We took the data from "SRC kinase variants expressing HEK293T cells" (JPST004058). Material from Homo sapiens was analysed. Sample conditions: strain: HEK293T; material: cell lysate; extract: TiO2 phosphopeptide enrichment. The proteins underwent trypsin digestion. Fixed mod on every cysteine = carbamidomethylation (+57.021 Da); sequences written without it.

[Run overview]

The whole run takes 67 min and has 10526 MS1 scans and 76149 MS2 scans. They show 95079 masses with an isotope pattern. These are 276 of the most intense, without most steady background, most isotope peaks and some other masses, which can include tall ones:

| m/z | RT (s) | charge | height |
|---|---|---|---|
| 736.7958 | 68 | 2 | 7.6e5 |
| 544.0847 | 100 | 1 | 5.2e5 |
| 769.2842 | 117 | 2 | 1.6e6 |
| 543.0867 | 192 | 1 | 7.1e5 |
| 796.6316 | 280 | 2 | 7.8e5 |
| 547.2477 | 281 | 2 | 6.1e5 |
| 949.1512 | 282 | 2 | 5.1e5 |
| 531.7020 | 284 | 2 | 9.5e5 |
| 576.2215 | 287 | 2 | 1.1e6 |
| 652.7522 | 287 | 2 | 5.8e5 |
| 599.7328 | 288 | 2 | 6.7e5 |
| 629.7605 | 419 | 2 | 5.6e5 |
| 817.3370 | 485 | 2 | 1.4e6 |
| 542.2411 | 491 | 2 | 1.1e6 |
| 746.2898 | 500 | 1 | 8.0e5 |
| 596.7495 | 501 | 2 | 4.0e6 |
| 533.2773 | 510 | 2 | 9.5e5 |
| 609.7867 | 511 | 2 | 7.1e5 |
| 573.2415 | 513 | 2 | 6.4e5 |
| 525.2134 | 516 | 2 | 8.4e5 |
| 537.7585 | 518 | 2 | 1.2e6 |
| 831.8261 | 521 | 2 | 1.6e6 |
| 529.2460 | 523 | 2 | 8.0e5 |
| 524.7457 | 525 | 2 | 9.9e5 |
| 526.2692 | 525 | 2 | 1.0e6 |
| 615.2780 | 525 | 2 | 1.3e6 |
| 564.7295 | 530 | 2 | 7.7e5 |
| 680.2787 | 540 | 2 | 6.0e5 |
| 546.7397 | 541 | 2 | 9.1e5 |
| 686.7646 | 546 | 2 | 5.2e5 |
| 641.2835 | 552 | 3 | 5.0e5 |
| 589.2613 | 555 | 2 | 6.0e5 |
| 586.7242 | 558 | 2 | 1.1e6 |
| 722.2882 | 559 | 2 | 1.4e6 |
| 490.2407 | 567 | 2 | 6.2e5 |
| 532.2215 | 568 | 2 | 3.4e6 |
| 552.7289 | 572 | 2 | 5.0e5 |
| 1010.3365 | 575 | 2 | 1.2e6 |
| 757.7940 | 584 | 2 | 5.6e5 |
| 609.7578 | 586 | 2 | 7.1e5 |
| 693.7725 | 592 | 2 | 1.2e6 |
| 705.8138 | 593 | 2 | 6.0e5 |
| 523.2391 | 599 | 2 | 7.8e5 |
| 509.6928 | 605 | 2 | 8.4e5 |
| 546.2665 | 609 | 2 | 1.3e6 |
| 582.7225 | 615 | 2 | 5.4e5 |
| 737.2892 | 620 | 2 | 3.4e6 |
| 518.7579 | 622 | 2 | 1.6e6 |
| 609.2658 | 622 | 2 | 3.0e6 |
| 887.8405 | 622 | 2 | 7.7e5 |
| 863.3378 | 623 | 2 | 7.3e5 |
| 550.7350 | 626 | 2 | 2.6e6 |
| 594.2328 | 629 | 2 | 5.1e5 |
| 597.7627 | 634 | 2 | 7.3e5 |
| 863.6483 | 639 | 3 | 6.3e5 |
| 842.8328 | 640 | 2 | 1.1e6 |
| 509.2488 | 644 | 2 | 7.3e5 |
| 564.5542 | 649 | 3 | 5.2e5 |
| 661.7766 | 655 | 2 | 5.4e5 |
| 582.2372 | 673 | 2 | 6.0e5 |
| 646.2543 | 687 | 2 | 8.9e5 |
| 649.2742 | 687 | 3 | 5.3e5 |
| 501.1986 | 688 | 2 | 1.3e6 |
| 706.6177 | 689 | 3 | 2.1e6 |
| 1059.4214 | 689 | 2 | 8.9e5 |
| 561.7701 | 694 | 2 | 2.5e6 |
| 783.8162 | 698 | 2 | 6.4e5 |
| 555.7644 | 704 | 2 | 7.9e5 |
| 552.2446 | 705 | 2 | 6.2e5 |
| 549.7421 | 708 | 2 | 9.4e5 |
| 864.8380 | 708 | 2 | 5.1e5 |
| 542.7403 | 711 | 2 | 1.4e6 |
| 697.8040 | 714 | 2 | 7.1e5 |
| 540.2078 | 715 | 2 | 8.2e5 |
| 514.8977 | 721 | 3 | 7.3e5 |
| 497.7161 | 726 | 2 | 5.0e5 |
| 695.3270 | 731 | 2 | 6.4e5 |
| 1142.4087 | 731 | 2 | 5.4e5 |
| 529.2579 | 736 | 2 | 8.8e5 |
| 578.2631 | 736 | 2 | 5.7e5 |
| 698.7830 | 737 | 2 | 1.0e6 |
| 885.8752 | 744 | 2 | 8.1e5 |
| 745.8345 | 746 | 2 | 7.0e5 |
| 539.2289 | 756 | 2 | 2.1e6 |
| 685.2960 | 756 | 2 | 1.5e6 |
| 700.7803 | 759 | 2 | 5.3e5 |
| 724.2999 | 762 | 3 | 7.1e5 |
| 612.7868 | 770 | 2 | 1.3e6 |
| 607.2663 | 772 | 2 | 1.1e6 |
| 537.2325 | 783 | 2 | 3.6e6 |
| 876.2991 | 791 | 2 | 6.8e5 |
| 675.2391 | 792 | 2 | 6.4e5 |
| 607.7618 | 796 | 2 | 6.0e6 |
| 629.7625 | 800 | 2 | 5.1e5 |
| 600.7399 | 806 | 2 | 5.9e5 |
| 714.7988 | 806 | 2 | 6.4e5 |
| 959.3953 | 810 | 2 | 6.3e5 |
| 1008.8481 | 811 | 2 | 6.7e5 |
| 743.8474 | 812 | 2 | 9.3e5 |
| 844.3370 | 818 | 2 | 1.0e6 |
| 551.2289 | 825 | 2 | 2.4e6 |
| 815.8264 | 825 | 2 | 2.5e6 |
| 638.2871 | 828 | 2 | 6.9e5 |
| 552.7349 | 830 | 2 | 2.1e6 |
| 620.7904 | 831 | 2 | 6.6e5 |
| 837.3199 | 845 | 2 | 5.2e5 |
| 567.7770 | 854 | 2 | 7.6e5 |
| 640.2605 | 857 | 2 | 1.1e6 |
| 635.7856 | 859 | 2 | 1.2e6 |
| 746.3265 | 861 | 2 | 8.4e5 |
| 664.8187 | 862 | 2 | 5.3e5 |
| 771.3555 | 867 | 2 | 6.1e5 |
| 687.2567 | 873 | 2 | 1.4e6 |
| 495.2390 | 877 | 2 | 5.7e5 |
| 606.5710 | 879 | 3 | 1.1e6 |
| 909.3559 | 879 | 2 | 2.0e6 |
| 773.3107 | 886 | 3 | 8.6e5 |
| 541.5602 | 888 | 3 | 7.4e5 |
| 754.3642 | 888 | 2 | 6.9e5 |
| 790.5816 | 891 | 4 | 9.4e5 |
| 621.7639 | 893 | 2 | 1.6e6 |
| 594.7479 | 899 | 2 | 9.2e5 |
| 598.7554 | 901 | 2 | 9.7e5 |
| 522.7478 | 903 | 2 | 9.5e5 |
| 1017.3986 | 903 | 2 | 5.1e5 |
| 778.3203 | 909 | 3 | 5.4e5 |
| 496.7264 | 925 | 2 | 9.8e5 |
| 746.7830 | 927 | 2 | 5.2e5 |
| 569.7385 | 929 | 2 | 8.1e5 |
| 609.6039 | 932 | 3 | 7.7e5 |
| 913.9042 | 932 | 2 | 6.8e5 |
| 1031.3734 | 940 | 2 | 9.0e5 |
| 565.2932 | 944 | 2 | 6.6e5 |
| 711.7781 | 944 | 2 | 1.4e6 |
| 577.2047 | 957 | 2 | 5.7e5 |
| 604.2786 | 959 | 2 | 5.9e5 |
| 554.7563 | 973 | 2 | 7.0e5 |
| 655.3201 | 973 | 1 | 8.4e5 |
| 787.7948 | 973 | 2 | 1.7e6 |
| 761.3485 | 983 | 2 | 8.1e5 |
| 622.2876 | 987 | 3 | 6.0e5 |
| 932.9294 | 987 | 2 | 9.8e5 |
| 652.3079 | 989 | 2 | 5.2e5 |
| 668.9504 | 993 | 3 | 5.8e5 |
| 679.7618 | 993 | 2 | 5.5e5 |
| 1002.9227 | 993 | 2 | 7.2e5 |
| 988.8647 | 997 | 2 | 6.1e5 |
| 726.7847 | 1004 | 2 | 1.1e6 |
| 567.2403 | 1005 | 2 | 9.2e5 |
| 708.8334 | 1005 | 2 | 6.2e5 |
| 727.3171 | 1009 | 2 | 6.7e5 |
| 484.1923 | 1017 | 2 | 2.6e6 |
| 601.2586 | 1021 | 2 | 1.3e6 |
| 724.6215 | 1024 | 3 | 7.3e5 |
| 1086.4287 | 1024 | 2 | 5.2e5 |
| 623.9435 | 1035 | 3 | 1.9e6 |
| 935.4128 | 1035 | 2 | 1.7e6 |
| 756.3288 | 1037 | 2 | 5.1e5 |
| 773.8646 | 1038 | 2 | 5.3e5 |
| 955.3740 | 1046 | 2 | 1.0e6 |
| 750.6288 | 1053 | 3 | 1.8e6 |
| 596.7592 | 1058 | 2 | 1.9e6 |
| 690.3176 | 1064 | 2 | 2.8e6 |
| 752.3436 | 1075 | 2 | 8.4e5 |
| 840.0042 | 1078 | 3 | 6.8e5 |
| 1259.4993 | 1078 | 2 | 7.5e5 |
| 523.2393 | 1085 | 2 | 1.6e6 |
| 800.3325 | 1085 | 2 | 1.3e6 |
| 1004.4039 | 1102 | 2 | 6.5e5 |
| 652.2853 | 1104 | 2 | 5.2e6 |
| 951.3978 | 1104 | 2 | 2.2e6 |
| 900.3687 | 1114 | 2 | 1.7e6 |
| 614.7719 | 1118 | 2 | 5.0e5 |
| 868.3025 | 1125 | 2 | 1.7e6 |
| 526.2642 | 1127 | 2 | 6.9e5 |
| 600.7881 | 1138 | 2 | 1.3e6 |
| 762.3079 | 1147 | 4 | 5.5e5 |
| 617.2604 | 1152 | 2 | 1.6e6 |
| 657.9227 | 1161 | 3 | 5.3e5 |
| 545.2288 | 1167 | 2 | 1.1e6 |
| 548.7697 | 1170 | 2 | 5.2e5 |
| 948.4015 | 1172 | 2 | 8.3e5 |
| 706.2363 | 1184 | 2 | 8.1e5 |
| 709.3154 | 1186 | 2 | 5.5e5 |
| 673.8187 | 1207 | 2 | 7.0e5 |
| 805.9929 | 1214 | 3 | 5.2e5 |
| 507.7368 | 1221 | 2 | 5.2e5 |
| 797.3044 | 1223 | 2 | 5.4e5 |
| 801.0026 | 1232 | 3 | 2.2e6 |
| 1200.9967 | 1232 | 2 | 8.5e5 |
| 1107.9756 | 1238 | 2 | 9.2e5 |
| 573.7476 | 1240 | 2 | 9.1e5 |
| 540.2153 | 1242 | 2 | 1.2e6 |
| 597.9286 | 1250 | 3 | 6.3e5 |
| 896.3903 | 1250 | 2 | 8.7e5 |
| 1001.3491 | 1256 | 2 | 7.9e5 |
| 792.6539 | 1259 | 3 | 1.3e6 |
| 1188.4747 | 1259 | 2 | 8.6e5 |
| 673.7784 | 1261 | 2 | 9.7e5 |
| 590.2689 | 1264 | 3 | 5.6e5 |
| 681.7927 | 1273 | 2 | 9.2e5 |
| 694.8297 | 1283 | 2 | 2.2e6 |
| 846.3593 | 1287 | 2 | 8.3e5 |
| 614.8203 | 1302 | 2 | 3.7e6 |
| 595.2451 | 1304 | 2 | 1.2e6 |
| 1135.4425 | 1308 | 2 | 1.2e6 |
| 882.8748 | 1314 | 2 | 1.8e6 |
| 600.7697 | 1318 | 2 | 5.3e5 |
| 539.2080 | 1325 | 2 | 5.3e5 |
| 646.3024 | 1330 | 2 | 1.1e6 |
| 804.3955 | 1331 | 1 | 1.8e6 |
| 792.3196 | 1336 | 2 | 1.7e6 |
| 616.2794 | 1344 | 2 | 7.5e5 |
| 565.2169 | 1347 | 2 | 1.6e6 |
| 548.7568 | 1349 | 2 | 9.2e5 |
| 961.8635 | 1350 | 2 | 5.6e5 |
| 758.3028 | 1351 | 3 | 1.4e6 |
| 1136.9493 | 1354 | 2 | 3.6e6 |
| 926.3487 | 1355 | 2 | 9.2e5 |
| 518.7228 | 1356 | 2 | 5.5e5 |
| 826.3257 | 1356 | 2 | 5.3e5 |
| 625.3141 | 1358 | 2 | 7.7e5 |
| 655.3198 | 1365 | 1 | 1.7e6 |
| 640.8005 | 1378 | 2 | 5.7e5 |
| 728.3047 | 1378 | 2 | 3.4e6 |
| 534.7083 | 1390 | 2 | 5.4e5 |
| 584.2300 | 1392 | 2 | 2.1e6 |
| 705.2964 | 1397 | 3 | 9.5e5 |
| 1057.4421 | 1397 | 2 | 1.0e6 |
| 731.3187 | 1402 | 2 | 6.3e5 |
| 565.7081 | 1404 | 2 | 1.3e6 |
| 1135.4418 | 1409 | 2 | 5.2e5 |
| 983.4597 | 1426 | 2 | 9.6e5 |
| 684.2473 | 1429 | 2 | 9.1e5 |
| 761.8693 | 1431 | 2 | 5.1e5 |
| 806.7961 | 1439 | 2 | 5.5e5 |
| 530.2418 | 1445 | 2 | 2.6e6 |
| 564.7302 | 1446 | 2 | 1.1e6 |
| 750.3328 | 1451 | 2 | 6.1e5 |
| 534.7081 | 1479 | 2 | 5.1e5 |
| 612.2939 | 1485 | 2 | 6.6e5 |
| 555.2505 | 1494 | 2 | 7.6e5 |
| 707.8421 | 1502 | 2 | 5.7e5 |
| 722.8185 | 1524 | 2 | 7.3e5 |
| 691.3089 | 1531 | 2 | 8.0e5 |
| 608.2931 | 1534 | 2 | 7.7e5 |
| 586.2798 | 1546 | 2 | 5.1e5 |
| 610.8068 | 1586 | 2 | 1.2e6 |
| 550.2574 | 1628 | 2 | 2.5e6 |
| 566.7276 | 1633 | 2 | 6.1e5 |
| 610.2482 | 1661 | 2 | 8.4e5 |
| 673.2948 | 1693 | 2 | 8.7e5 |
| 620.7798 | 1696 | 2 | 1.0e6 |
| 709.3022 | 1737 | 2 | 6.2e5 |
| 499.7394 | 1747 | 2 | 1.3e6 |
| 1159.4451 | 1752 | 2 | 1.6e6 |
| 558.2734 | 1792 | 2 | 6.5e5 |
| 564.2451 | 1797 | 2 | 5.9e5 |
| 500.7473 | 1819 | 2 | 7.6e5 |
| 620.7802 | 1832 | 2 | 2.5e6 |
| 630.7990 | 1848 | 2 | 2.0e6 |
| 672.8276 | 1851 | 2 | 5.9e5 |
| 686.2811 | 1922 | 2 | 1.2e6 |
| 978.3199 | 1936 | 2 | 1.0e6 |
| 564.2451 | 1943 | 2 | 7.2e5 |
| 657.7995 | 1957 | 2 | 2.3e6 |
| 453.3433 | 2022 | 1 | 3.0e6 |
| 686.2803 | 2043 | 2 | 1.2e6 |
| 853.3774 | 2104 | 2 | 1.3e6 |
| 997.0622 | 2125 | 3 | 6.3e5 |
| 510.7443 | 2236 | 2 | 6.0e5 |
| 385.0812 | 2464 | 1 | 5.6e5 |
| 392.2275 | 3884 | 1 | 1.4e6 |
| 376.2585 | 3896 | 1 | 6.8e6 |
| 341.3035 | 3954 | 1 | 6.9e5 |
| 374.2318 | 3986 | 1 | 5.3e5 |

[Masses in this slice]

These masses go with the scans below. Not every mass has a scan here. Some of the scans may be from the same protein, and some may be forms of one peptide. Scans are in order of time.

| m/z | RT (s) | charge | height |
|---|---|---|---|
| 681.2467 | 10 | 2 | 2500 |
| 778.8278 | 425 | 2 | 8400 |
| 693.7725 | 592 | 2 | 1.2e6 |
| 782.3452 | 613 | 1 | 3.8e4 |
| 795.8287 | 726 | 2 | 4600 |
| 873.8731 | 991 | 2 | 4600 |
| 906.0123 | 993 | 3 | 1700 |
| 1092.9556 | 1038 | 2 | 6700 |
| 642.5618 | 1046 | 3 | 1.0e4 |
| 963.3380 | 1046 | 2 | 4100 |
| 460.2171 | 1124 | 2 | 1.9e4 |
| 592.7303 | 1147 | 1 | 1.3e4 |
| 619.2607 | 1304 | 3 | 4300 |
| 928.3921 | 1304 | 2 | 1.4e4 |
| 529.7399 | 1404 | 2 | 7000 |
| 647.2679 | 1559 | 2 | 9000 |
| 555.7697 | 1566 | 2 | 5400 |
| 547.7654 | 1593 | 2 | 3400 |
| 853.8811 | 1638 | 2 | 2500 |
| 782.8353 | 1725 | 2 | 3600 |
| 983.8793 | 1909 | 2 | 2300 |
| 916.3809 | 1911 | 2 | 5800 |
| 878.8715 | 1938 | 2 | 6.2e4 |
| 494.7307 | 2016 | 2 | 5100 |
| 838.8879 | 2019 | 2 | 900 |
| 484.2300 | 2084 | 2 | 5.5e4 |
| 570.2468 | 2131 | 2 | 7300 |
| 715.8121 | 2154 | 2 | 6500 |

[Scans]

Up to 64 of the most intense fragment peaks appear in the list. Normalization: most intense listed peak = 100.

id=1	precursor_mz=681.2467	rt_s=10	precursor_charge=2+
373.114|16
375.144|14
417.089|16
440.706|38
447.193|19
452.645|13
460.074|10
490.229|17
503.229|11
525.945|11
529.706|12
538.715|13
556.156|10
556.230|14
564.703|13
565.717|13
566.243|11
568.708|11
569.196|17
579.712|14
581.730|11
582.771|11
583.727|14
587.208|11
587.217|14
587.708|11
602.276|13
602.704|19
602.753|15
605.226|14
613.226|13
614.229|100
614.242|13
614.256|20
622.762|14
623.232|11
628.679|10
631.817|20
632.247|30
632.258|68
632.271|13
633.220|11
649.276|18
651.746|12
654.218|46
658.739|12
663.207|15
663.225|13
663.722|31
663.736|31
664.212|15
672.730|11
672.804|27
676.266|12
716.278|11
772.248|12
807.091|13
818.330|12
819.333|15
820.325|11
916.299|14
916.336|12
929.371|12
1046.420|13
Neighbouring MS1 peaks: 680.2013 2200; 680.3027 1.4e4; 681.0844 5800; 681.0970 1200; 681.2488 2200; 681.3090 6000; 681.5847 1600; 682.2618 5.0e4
Ranking:
1. TSQEGSS(+79.97)DDAER, 75%
2. TSQEGS(+79.97)SDDAER, 15%
Labelled peaks (first sequence): y4+ (490.229), y11-H3PO4++ (581.730), y10++ (587.208), y10++ isotope (587.708), precursor-H3PO4++ (632.258), precursor-NH3++ (672.730), y6+ (772.248), y8-H3PO4+ (818.330), y8+ (916.299)

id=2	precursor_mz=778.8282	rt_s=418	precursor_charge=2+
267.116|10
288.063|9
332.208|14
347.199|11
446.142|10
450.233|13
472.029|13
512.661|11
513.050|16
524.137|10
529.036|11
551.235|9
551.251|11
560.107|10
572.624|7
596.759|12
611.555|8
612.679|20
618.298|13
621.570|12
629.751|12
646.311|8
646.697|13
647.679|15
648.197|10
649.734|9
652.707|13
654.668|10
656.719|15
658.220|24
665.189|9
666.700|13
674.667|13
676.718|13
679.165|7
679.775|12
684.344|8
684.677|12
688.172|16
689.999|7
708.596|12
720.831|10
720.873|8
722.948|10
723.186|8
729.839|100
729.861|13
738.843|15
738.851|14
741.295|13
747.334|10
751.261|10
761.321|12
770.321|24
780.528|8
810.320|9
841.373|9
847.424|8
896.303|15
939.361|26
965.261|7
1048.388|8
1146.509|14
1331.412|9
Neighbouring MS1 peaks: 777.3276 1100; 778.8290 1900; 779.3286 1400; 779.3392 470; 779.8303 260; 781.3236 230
Ranking:
1. RSS(+79.97)GENVENNSQR, 60%
2. RS(+79.97)SGENVENNSQR, 25%
Labelled peaks (first sequence): y5+ (618.298), precursor-H3PO4++ (729.839), y6+ (747.334), precursor-NH3++ (770.321), b7+ (810.320), b8-H3PO4+ (841.373), b8+ (939.361), y10+ (1146.509)

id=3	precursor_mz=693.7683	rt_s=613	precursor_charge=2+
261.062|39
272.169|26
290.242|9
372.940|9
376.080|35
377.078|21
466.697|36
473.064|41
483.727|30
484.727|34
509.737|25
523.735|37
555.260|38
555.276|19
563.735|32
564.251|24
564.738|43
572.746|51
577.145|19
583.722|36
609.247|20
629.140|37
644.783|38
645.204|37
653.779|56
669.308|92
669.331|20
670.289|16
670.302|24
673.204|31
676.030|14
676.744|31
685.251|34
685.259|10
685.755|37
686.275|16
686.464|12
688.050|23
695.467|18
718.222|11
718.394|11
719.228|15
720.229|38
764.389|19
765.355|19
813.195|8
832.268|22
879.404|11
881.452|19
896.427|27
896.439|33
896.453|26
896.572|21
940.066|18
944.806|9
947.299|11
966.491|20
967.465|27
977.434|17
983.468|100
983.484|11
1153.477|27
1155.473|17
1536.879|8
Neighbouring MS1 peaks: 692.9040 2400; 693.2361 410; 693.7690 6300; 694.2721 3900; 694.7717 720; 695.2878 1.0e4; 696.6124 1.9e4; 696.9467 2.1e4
Ranking:
1. Y(+79.97)CSNLNDHQR, 99%
Labelled peaks: a2+ (376.080), y8-NH3++ (483.727), y4+ (555.260), y9-NH3++ (563.735), precursor-H3PO4++ (644.783), y5+ (669.308), precursor-NH3++ (685.251), precursor-NH3++ isotope (685.755), b5+ (718.222), y6-H2O+ (764.389), y6-NH3+ (765.355), b6+ (832.268), y7-NH3+ (879.404), y7+ (896.439), b7+ (947.299), y8+ (983.468)

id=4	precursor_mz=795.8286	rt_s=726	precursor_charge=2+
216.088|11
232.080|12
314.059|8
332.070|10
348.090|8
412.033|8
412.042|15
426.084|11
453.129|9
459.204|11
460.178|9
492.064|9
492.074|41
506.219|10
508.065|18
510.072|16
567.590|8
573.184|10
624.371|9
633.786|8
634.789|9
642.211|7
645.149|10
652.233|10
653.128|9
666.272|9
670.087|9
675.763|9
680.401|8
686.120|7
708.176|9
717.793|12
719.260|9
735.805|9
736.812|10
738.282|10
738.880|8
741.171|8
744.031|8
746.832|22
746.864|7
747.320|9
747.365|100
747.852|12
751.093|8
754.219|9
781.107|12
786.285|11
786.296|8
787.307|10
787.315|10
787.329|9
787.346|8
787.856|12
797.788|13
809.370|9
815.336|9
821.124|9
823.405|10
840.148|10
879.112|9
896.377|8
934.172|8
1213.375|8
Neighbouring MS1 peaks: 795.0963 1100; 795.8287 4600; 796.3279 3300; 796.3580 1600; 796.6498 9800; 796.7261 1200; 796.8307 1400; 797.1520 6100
Ranking:
1. LES(+79.97)ENDEYERAR, 50%
2. LESENDEY(+79.97)ERAR, 10%
Labelled peaks (first sequence): precursor-H3PO4++ (746.832), precursor-NH3++ (787.315), y6+ (823.405)

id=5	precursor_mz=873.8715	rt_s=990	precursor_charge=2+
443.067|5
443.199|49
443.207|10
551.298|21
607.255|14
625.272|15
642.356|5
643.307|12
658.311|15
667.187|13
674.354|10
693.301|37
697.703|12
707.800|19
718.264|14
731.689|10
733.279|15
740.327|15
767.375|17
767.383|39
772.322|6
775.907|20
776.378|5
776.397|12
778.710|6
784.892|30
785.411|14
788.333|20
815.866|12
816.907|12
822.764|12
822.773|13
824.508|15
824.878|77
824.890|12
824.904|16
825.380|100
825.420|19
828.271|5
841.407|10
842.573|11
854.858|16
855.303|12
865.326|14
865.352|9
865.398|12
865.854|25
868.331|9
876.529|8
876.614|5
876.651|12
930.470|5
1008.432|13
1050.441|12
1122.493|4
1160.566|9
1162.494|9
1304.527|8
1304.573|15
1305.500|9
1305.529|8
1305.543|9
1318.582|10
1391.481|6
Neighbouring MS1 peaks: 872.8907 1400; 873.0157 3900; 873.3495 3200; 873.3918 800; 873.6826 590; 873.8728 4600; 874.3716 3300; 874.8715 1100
Ranking:
1. RGNDPLTSS(+79.97)PGRS(+79.97)SR, 35%
2. RGNDPLTSS(+79.97)PGRSS(+79.97)R, 35%
Labelled peaks (first sequence): b4+ (443.199), precursor-H3PO4++ (824.878), precursor-H3PO4++ isotope (825.380), b8+ (841.407), precursor-NH3++ (865.352), b9+ (1008.432), b11+ (1162.494), y11+ (1304.527), y11+ isotope (1305.529), b12+ (1318.582)

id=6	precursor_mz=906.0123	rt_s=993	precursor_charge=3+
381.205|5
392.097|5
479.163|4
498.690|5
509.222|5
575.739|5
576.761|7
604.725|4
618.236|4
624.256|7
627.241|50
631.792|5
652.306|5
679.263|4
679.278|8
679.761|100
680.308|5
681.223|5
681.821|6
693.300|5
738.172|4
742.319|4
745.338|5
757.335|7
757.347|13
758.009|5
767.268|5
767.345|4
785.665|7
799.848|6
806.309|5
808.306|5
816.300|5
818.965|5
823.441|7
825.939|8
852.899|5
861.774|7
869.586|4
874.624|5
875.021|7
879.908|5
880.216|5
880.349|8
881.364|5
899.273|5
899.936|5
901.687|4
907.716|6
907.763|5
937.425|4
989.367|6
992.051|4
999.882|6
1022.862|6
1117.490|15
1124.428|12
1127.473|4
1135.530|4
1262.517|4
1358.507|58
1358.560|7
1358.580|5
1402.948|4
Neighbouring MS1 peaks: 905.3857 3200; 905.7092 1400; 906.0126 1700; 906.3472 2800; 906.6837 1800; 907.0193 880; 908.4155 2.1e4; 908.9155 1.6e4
Ranking: not identified

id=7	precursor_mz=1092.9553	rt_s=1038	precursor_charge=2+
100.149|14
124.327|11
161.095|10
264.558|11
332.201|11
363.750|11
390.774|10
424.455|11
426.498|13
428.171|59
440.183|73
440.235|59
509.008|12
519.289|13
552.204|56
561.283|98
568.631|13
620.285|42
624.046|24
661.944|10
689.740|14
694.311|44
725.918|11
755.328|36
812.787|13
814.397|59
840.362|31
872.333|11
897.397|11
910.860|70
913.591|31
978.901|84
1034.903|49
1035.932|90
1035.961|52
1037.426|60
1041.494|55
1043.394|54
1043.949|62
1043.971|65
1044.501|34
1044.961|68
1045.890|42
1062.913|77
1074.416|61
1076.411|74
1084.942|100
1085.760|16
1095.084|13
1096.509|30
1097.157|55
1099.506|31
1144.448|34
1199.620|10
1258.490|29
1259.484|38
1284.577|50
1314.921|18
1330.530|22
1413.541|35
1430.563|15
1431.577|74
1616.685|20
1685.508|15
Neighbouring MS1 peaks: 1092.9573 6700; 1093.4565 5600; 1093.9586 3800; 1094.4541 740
Ranking:
1. NNPNESVTANAATNS(+79.97)PSCTR, 75%
2. NNPNESVTANAAT(+79.97)NSPSCTR, 10%
Labelled peaks (first sequence): b4+ (440.183), b5-NH3+ (552.204), y5+ (620.285), b7+ (755.328), y18++ (978.901), y19++ (1035.932), precursor-H3PO4++ (1043.971), y10+ (1144.448), y11+ (1258.490), y11+ isotope (1259.484), b13+ (1284.577), y13-NH3+ (1413.541), y13+ (1430.563), y15+ (1616.685)

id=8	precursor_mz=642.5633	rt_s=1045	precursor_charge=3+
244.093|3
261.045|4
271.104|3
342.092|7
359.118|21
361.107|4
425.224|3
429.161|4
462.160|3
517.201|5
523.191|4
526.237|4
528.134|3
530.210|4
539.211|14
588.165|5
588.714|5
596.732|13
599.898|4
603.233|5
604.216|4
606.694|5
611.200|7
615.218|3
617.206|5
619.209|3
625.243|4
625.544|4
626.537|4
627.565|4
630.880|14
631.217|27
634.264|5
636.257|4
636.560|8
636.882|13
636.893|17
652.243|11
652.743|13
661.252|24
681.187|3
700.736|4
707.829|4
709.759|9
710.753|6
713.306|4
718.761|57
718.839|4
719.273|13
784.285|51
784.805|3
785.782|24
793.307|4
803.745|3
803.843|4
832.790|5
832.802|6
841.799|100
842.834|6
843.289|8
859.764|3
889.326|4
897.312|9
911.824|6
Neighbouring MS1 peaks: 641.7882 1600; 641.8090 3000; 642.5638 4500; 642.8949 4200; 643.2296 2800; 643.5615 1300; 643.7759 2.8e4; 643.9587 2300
Ranking:
1. DQDMDEDY(+79.97)NREMER, 90%
Labelled peaks: b2+ (244.093), b3-NH3+ (342.092), b3+ (359.118), y11+++ (523.191), y7-H2O++ (530.210), y7++ (539.211), b5-NH3+ (588.165), y8++ (596.732), y13+++ (604.216), precursor-H2O+++ (636.560), precursor-NH3+++ (636.882), precursor-H2O+++ isotope (636.893), y9-H2O++ (652.243), y9-NH3++ (652.743), y9++ (661.252), y10-H2O++ (709.759), y10++ (718.761), y11++ (784.285), y12-H2O++ (832.790), y12++ (841.799), y13-NH3++ (897.312)

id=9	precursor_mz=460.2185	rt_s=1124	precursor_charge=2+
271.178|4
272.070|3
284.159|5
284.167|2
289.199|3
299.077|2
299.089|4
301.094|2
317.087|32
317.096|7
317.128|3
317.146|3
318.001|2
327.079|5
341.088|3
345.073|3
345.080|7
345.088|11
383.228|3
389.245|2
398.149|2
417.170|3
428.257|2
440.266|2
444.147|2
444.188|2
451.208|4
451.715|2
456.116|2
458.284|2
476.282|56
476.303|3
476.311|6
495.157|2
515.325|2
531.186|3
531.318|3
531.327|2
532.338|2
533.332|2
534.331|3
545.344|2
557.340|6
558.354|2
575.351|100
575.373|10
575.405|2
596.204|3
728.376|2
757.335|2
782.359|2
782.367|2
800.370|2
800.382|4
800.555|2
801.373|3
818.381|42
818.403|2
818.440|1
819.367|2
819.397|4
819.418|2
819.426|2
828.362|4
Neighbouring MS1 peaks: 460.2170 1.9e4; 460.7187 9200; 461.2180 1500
Ranking:
1. TY(+79.97)VSTIR, 98%
Labelled peaks: y2-NH3+ (271.178), a2+ (317.087), b2-H2O+ (327.079), b2+ (345.088), y3+ (389.245), b3+ (444.147), precursor-H2O++ (451.208), y4+ (476.282), b4+ (531.186), y5-H2O+ (557.340), y5+ (575.351), y6-H2O+ (800.370), y6+ (818.381)

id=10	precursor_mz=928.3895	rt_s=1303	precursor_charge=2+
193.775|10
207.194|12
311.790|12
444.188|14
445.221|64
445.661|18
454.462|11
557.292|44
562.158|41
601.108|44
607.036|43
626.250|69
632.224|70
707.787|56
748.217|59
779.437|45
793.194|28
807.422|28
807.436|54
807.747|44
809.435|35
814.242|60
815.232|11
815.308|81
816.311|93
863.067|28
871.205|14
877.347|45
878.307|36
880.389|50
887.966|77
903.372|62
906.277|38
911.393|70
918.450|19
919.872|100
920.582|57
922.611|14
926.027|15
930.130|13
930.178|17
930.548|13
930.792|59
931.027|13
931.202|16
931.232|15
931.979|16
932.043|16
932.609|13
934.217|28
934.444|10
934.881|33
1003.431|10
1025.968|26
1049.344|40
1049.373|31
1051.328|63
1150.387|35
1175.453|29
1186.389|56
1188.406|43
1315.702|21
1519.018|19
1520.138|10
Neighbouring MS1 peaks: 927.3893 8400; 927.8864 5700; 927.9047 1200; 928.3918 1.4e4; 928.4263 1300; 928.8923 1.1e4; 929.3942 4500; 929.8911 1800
Ranking:
1. LISQDIHSNTY(+79.97)NY(+79.97)K, 90%
Labelled peaks: b5+ (557.292), a7+ (779.437), b7+ (807.436), y12++ (815.308), precursor-NH3++ (919.872), y7+ (1049.344), y8+ (1186.389)

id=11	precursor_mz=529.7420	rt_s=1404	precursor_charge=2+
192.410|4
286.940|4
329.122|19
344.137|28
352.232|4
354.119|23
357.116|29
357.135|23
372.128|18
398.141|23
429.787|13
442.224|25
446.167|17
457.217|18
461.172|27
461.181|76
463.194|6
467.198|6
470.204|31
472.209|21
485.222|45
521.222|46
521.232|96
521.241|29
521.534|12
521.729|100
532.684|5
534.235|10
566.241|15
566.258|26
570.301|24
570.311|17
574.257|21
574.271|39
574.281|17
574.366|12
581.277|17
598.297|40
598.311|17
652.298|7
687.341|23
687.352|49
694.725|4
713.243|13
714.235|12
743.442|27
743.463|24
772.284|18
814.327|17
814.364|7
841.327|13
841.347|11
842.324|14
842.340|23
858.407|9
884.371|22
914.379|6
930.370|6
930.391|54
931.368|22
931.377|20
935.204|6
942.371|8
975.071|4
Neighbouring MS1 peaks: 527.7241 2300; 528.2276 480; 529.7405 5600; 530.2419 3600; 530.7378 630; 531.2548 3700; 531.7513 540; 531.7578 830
Ranking:
1. KY(+79.97)IIY(+79.97)AK, 99%
Labelled peaks: a2+ (344.137), b2-H2O+ (354.119), b2+ (372.128), a3+ (457.217), y3+ (461.181), b3-H2O+ (467.198), internal-Y(+79.97)II (470.204), b3+ (485.222), precursor-NH3++ (521.222), a4+ (570.301), y4+ (574.257), b4-NH3+ (581.277), b4+ (598.297), y5+ (687.352), b5+ (841.327), y6+ (930.370)

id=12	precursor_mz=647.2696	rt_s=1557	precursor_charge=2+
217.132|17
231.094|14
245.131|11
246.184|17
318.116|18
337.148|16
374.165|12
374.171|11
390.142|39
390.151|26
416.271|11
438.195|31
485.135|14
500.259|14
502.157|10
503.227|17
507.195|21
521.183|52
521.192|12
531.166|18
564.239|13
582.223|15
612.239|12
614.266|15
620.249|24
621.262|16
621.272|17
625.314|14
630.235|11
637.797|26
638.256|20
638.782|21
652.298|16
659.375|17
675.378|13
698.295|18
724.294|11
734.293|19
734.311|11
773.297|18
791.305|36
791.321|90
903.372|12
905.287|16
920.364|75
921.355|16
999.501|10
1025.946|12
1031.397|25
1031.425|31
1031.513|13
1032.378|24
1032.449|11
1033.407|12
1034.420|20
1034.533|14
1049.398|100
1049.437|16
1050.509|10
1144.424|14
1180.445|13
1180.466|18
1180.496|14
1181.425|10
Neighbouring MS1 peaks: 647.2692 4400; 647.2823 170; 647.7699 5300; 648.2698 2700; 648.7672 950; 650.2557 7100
Ranking:
1. LMEEGNVMY(+79.97)K, 99%
Labelled peaks: b2+ (245.131), b3+ (374.171), y2+ (390.142), b4+ (503.227), y3+ (521.183), y9-NH3++ (582.223), y4+ (620.249), precursor-H2O++ (638.256), y5+ (734.293), y6+ (791.321), y7+ (920.364), y8-H2O+ (1031.397), y8-NH3+ (1032.378), y8+ (1049.398), y9+ (1180.445)

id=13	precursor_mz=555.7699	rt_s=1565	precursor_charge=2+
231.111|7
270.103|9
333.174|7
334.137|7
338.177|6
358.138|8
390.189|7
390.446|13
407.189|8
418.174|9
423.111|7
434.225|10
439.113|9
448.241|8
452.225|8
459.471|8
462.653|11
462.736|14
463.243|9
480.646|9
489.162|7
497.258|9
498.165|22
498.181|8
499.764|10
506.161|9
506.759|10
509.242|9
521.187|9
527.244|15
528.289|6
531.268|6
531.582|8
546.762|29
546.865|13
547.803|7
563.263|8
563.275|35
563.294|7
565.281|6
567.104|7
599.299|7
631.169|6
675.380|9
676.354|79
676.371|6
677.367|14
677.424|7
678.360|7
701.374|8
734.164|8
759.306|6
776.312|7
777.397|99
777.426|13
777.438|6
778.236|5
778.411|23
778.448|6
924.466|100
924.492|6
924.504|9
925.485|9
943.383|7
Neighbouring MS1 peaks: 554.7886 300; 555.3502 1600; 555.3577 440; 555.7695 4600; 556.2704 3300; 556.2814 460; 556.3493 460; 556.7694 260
Ranking:
1. GEFTIETEGK, 99%
Labelled peaks: y3+ (333.174), b3+ (334.137), y4+ (434.225), y8++ (462.736), precursor-H2O++ (546.762), y5+ (563.263), y6+ (676.354), y7+ (777.397), y8+ (924.466)

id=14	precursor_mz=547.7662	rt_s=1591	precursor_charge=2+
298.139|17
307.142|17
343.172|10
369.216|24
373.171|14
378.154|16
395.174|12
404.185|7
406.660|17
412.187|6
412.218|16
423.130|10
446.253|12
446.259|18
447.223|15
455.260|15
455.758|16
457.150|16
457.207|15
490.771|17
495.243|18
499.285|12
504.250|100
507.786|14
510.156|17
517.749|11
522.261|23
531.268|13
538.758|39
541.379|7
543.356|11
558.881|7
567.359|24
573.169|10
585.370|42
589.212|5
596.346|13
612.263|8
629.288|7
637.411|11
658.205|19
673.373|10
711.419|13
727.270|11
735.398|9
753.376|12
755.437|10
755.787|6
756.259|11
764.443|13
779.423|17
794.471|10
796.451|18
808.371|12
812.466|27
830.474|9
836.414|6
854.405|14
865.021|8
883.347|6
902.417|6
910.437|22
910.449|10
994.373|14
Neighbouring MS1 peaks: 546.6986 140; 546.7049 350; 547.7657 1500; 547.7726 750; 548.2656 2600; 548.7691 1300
Ranking:
1. SPGTS(+79.97)PLLSR, 75%
2. SPGT(+79.97)SPLLSR, 25%
Labelled peaks (first sequence): b5-H3PO4+ (412.187), internal-PGTS(+79.97) (423.130), y9-H3PO4++ (455.260), y9-H3PO4++ isotope (455.758), y9-H2O++ (495.243), y9++ (504.250), b5+ (510.156), precursor-H2O++ (538.758), y5-H2O+ (567.359), y5+ (585.370), b6-H2O+ (589.212), b8-H3PO4+ (735.398), y7-H3PO4+ (755.437), y8-H3PO4+ (812.466), b9-H2O+ (902.417), y8+ (910.437)

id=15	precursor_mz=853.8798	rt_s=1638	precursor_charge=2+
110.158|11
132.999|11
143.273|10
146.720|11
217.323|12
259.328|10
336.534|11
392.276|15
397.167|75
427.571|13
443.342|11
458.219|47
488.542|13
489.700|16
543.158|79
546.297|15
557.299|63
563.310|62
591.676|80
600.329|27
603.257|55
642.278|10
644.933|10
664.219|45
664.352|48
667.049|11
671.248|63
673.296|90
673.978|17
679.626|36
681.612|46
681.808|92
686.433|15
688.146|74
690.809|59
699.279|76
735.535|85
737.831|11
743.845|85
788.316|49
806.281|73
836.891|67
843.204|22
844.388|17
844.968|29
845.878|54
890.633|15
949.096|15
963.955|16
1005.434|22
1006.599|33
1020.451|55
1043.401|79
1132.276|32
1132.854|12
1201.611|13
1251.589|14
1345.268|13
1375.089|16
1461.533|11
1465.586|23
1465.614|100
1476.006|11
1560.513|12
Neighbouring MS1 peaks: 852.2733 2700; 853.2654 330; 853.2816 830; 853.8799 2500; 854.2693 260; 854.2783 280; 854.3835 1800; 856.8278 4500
Ranking:
1. LQDTY(+79.97)NLDTDTISK, 85%
Labelled peaks: b4+ (458.219), y5+ (563.310), y6+ (664.352), b8+ (1043.401), y12+ (1465.614)

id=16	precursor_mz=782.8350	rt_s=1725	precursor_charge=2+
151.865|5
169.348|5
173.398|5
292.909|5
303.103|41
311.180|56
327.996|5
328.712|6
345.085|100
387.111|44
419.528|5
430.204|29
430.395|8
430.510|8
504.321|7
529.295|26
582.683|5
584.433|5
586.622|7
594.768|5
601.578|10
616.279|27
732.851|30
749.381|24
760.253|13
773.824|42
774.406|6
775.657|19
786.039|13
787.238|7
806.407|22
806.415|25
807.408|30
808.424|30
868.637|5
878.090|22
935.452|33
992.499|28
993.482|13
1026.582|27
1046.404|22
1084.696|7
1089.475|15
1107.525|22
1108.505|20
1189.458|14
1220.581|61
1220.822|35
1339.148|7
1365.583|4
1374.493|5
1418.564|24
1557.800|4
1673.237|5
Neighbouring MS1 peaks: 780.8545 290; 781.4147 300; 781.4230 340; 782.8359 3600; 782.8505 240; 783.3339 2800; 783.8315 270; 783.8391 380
Ranking:
1. TY(+79.97)LDGEGCIVTEK, 90%
Labelled peaks: b2+ (345.085), y6+ (749.381), precursor-H2O++ (773.824), y7+ (806.407), y8+ (935.452), y11+ (1220.581), b12+ (1418.564)

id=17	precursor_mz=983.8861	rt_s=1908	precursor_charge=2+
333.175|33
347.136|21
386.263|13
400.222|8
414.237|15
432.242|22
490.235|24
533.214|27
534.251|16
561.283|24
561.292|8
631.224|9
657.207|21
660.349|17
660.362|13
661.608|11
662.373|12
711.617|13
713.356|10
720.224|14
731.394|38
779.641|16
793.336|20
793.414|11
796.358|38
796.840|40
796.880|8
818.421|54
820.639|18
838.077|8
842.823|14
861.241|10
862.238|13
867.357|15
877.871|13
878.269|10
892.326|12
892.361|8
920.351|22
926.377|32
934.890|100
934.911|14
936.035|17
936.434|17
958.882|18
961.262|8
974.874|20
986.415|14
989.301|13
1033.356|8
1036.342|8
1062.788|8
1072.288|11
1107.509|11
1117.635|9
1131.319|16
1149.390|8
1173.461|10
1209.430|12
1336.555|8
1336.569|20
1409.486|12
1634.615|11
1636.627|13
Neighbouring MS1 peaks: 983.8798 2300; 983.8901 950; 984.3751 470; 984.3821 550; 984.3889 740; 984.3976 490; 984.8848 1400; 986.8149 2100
Ranking:
1. NYS(+79.97)WDDQCSAVEVGEK, 99%
Labelled peaks: y3+ (333.175), b3-H3PO4+ (347.136), y4-H2O+ (414.237), y4+ (432.242), b4-H3PO4+ (533.214), y5+ (561.292), y6+ (660.362), y7+ (731.394), y8+ (818.421), b6+ (861.241), y15-H3PO4++ (877.871), precursor-H3PO4++ (934.890), precursor-H2O++ (974.874), b7+ (989.301), b8-H2O+ (1131.319), b10-H3PO4+ (1209.430), y12+ (1336.569), b13+ (1634.615)

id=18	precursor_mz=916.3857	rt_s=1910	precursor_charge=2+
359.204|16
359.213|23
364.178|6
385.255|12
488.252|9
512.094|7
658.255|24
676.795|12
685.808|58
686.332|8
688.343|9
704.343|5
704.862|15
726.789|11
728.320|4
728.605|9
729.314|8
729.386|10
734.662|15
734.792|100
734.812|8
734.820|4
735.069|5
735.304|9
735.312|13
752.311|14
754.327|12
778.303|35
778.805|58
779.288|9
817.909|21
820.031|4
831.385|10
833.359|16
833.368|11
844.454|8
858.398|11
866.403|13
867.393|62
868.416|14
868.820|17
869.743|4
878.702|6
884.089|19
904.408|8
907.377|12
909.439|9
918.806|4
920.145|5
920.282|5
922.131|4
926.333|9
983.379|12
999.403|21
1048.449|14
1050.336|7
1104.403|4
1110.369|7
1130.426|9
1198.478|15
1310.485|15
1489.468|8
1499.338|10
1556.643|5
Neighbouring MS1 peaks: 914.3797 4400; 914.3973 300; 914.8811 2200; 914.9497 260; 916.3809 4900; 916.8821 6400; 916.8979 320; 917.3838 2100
Ranking:
1. YLSPGWGS(+79.97)ASEEEPSR, 90%
Labelled peaks: y3+ (359.204), y4+ (488.252), y13-H3PO4++ (685.808), b6-H2O+ (686.332), b6+ (704.343), y6-H2O+ (728.320), y6-NH3+ (729.314), y13++ (734.792), y14++ (778.303), y14++ isotope (778.805), y7+ (833.368), precursor-H3PO4++ (867.393), y8+ (904.408), precursor-H2O++ (907.377), b9+ (999.403)

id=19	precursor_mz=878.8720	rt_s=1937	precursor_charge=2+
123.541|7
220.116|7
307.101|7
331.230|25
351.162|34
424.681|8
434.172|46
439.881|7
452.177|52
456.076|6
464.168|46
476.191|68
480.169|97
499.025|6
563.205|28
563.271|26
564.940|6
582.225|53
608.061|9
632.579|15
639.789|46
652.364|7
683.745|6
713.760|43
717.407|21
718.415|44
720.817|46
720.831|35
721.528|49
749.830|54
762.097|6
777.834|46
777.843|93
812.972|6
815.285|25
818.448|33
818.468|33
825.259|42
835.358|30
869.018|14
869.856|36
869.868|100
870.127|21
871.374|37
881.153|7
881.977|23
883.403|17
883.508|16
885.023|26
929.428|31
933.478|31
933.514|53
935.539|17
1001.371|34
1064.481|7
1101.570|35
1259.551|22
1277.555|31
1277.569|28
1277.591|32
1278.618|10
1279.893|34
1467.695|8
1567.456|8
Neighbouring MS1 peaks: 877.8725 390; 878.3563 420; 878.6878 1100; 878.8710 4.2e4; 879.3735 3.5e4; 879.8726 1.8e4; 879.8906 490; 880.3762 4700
Ranking:
1. SDGGYTY(+79.97)DTSDLAAIK, 95%
2. SDGGYT(+79.97)YDTSDLAAIK, 5%
Labelled peaks (first sequence): y3+ (331.230), a5+ (452.177), b5+ (480.169), b6-H2O+ (563.205), y7+ (717.407), y12++ (720.817), y14++ (777.843), y8+ (818.468), y15++ (835.358), precursor-H2O++ (869.868), y9+ (933.478), y11-H2O+ (1259.551), y11+ (1277.569)

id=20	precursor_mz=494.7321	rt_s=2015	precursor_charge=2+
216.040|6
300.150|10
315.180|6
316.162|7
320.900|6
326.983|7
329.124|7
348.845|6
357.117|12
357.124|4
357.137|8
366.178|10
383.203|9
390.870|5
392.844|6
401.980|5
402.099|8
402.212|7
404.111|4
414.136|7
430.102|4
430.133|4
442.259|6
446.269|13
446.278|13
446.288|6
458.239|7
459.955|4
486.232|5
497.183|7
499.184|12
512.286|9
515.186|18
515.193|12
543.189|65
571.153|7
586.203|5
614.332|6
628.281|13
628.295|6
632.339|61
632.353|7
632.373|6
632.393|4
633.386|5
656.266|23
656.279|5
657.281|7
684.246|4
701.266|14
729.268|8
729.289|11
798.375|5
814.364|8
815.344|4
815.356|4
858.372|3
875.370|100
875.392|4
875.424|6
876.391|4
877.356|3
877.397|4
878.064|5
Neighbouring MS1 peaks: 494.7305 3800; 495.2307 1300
Ranking:
1. IY(+79.97)GELWK, 95%
Labelled peaks: y2-H2O+ (315.180), y2-NH3+ (316.162), a2+ (329.124), b2+ (357.124), b3+ (414.136), internal-Y(+79.97)GE (430.102), y3+ (446.278), internal-GELW (486.232), a4+ (515.193), b4+ (543.189), y5-H2O+ (614.332), y5+ (632.339), b5+ (656.266), y6+ (875.370)

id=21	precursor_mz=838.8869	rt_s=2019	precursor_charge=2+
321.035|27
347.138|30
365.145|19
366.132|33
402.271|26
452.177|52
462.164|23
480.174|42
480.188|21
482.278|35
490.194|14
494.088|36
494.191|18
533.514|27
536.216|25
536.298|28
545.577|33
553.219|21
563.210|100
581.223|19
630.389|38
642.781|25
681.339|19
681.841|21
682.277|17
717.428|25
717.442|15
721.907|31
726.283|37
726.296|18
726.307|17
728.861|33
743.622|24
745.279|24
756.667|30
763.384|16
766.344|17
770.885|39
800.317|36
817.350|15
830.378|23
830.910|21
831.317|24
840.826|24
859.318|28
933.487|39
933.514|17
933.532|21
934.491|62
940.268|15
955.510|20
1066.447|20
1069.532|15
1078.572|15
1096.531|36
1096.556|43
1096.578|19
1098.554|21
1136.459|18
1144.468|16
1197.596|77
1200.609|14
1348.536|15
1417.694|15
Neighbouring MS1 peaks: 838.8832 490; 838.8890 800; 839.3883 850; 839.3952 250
Against scan 19, this peptide measures about 79.97 Da lighter. Shared peaks include that scan's b5+ and y9+. Moved by the same mass: scan 19's y11+ to 1197.596.
Ranking:
1. SDGGYTYDTSDLAAIK, 99%
Labelled peaks: y4+ (402.271), a5+ (452.177), b5-H2O+ (462.164), b5+ (480.174), b6-H2O+ (563.210), b6+ (581.223), y6+ (630.389), y7+ (717.428), b7-H2O+ (726.283), y14-H2O++ (728.861), precursor-NH3++ (830.378), a8+ (831.317), b8+ (859.318), y9+ (933.487), y10+ (1096.556), y11+ (1197.596), y13+ (1417.694)

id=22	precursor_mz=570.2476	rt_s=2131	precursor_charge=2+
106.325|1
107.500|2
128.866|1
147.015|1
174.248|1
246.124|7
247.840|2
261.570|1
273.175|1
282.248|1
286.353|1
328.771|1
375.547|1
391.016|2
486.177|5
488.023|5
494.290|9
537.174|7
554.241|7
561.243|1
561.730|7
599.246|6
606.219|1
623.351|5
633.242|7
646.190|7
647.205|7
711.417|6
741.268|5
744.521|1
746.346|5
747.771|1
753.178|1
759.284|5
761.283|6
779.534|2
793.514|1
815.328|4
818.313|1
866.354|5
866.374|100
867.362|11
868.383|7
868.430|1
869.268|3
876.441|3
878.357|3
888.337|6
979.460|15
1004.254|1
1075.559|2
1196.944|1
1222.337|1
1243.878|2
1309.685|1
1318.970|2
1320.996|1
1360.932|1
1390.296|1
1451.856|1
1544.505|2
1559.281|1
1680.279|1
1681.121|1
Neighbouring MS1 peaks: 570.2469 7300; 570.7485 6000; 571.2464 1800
Ranking:
1. CIY(+79.97)EIFSK, 99%
Labelled peaks: a2+ (246.124), y4+ (494.290), precursor-H2O++ (561.243), precursor-NH3++ (561.730), y5+ (623.351), b4+ (646.190), b5-H2O+ (741.268), b5+ (759.284), y6+ (866.374), b6-H2O+ (888.337), y7+ (979.460)

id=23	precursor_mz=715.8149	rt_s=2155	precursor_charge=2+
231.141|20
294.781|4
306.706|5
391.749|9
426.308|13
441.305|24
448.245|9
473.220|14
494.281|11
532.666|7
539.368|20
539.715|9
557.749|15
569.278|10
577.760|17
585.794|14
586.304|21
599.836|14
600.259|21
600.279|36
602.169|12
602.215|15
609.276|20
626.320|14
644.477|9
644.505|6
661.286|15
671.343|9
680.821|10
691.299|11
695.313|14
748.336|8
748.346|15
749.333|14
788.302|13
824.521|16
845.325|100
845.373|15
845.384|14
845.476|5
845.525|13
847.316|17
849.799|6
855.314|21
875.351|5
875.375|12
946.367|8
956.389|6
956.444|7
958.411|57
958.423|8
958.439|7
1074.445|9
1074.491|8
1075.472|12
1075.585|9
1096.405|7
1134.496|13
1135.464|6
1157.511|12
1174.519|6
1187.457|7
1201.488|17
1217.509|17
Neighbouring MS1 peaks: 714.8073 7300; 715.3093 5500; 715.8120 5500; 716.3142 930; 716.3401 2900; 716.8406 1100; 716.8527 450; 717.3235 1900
Ranking:
1. AAAQMIGWY(+79.97)DPK, 99%
Labelled peaks: b5+ (473.220), b6-NH3+ (569.278), b6+ (586.304), y9-H2O++ (600.259), internal-GWY(+79.97)D (602.169), y5+ (788.302), y6+ (845.325), y7+ (958.411), b10+ (1187.457), y9+ (1217.509)

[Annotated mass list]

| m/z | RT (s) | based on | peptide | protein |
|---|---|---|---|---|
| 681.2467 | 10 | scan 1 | TSQEGSS(+79.97)DDAER (site uncertain) | ATRX |
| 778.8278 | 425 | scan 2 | RSS(+79.97)GENVENNSQR (site uncertain) | RLIM |
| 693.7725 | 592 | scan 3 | Y(+79.97)CSNLNDHQR | ZNF829 |
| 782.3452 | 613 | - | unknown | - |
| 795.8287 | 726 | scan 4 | LES(+79.97)ENDEYERAR (only a guess) | PRPF6, if the peptide is right |
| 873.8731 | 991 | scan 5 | RGNDPLTSS(+79.97)PGRS(+79.97)SR (only a guess) | MCM2, if the peptide is right |
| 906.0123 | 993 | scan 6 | unknown | - |
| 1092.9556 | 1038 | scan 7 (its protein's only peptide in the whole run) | NNPNESVTANAATNS(+79.97)PSCTR (site uncertain) | SECISBP2 (rests on one peptide) |
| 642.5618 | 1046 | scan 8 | DQDMDEDY(+79.97)NREMER | YLPM1 |
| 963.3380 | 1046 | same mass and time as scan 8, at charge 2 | DQDMDEDY(+79.97)NREMER | YLPM1 |
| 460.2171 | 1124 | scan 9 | TY(+79.97)VSTIR | RLIM |
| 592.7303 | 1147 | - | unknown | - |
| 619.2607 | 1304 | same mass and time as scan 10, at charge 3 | LISQDIHSNTY(+79.97)NY(+79.97)K | NMD3 |
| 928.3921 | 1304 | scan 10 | LISQDIHSNTY(+79.97)NY(+79.97)K | NMD3 |
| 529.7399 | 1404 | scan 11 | KY(+79.97)IIY(+79.97)AK | MCM2 |
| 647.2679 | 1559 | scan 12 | LMEEGNVMY(+79.97)K | TANC1 |
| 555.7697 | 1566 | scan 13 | GEFTIETEGK | GARS1 |
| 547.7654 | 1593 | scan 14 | SPGTS(+79.97)PLLSR (site uncertain) | LARP6 |
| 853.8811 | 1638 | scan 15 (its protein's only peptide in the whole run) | LQDTY(+79.97)NLDTDTISK | P4HA1 (rests on one peptide) |
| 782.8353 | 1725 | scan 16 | TY(+79.97)LDGEGCIVTEK | POLD3 |
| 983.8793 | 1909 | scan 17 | NYS(+79.97)WDDQCSAVEVGEK | ZFYVE9 |
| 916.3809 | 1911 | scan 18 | YLSPGWGS(+79.97)ASEEEPSR | LARP6 |
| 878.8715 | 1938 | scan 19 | SDGGYTY(+79.97)DTSDLAAIK (site uncertain) | RARS1 |
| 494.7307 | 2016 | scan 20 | IY(+79.97)GELWK | MEMO1 |
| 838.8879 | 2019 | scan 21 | SDGGYTYDTSDLAAIK | RARS1 |
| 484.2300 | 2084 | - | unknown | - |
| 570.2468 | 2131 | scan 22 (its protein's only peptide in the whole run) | CIY(+79.97)EIFSK | TDG (rests on one peptide) |
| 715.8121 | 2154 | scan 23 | AAAQMIGWY(+79.97)DPK | RARS1 |

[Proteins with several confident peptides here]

- Scans 2 and 9: 2 peptides of E3 ubiquitin-protein ligase RLIM (RLIM, Q9NVW2). These scans cover residues 162-174 and 377-383 of its 624 residues.
- Scans 14 and 18: 2 peptides of La-related protein 6 (LARP6, Q9BRS8). These scans cover residues 49-64 and 447-456 of its 491 residues.
- Scans 19, 21 and 23: 2 peptides of Arginine--tRNA ligase, cytoplasmic (RARS1, P54136). These scans cover residues 378-393 and 421-432 of its 660 residues.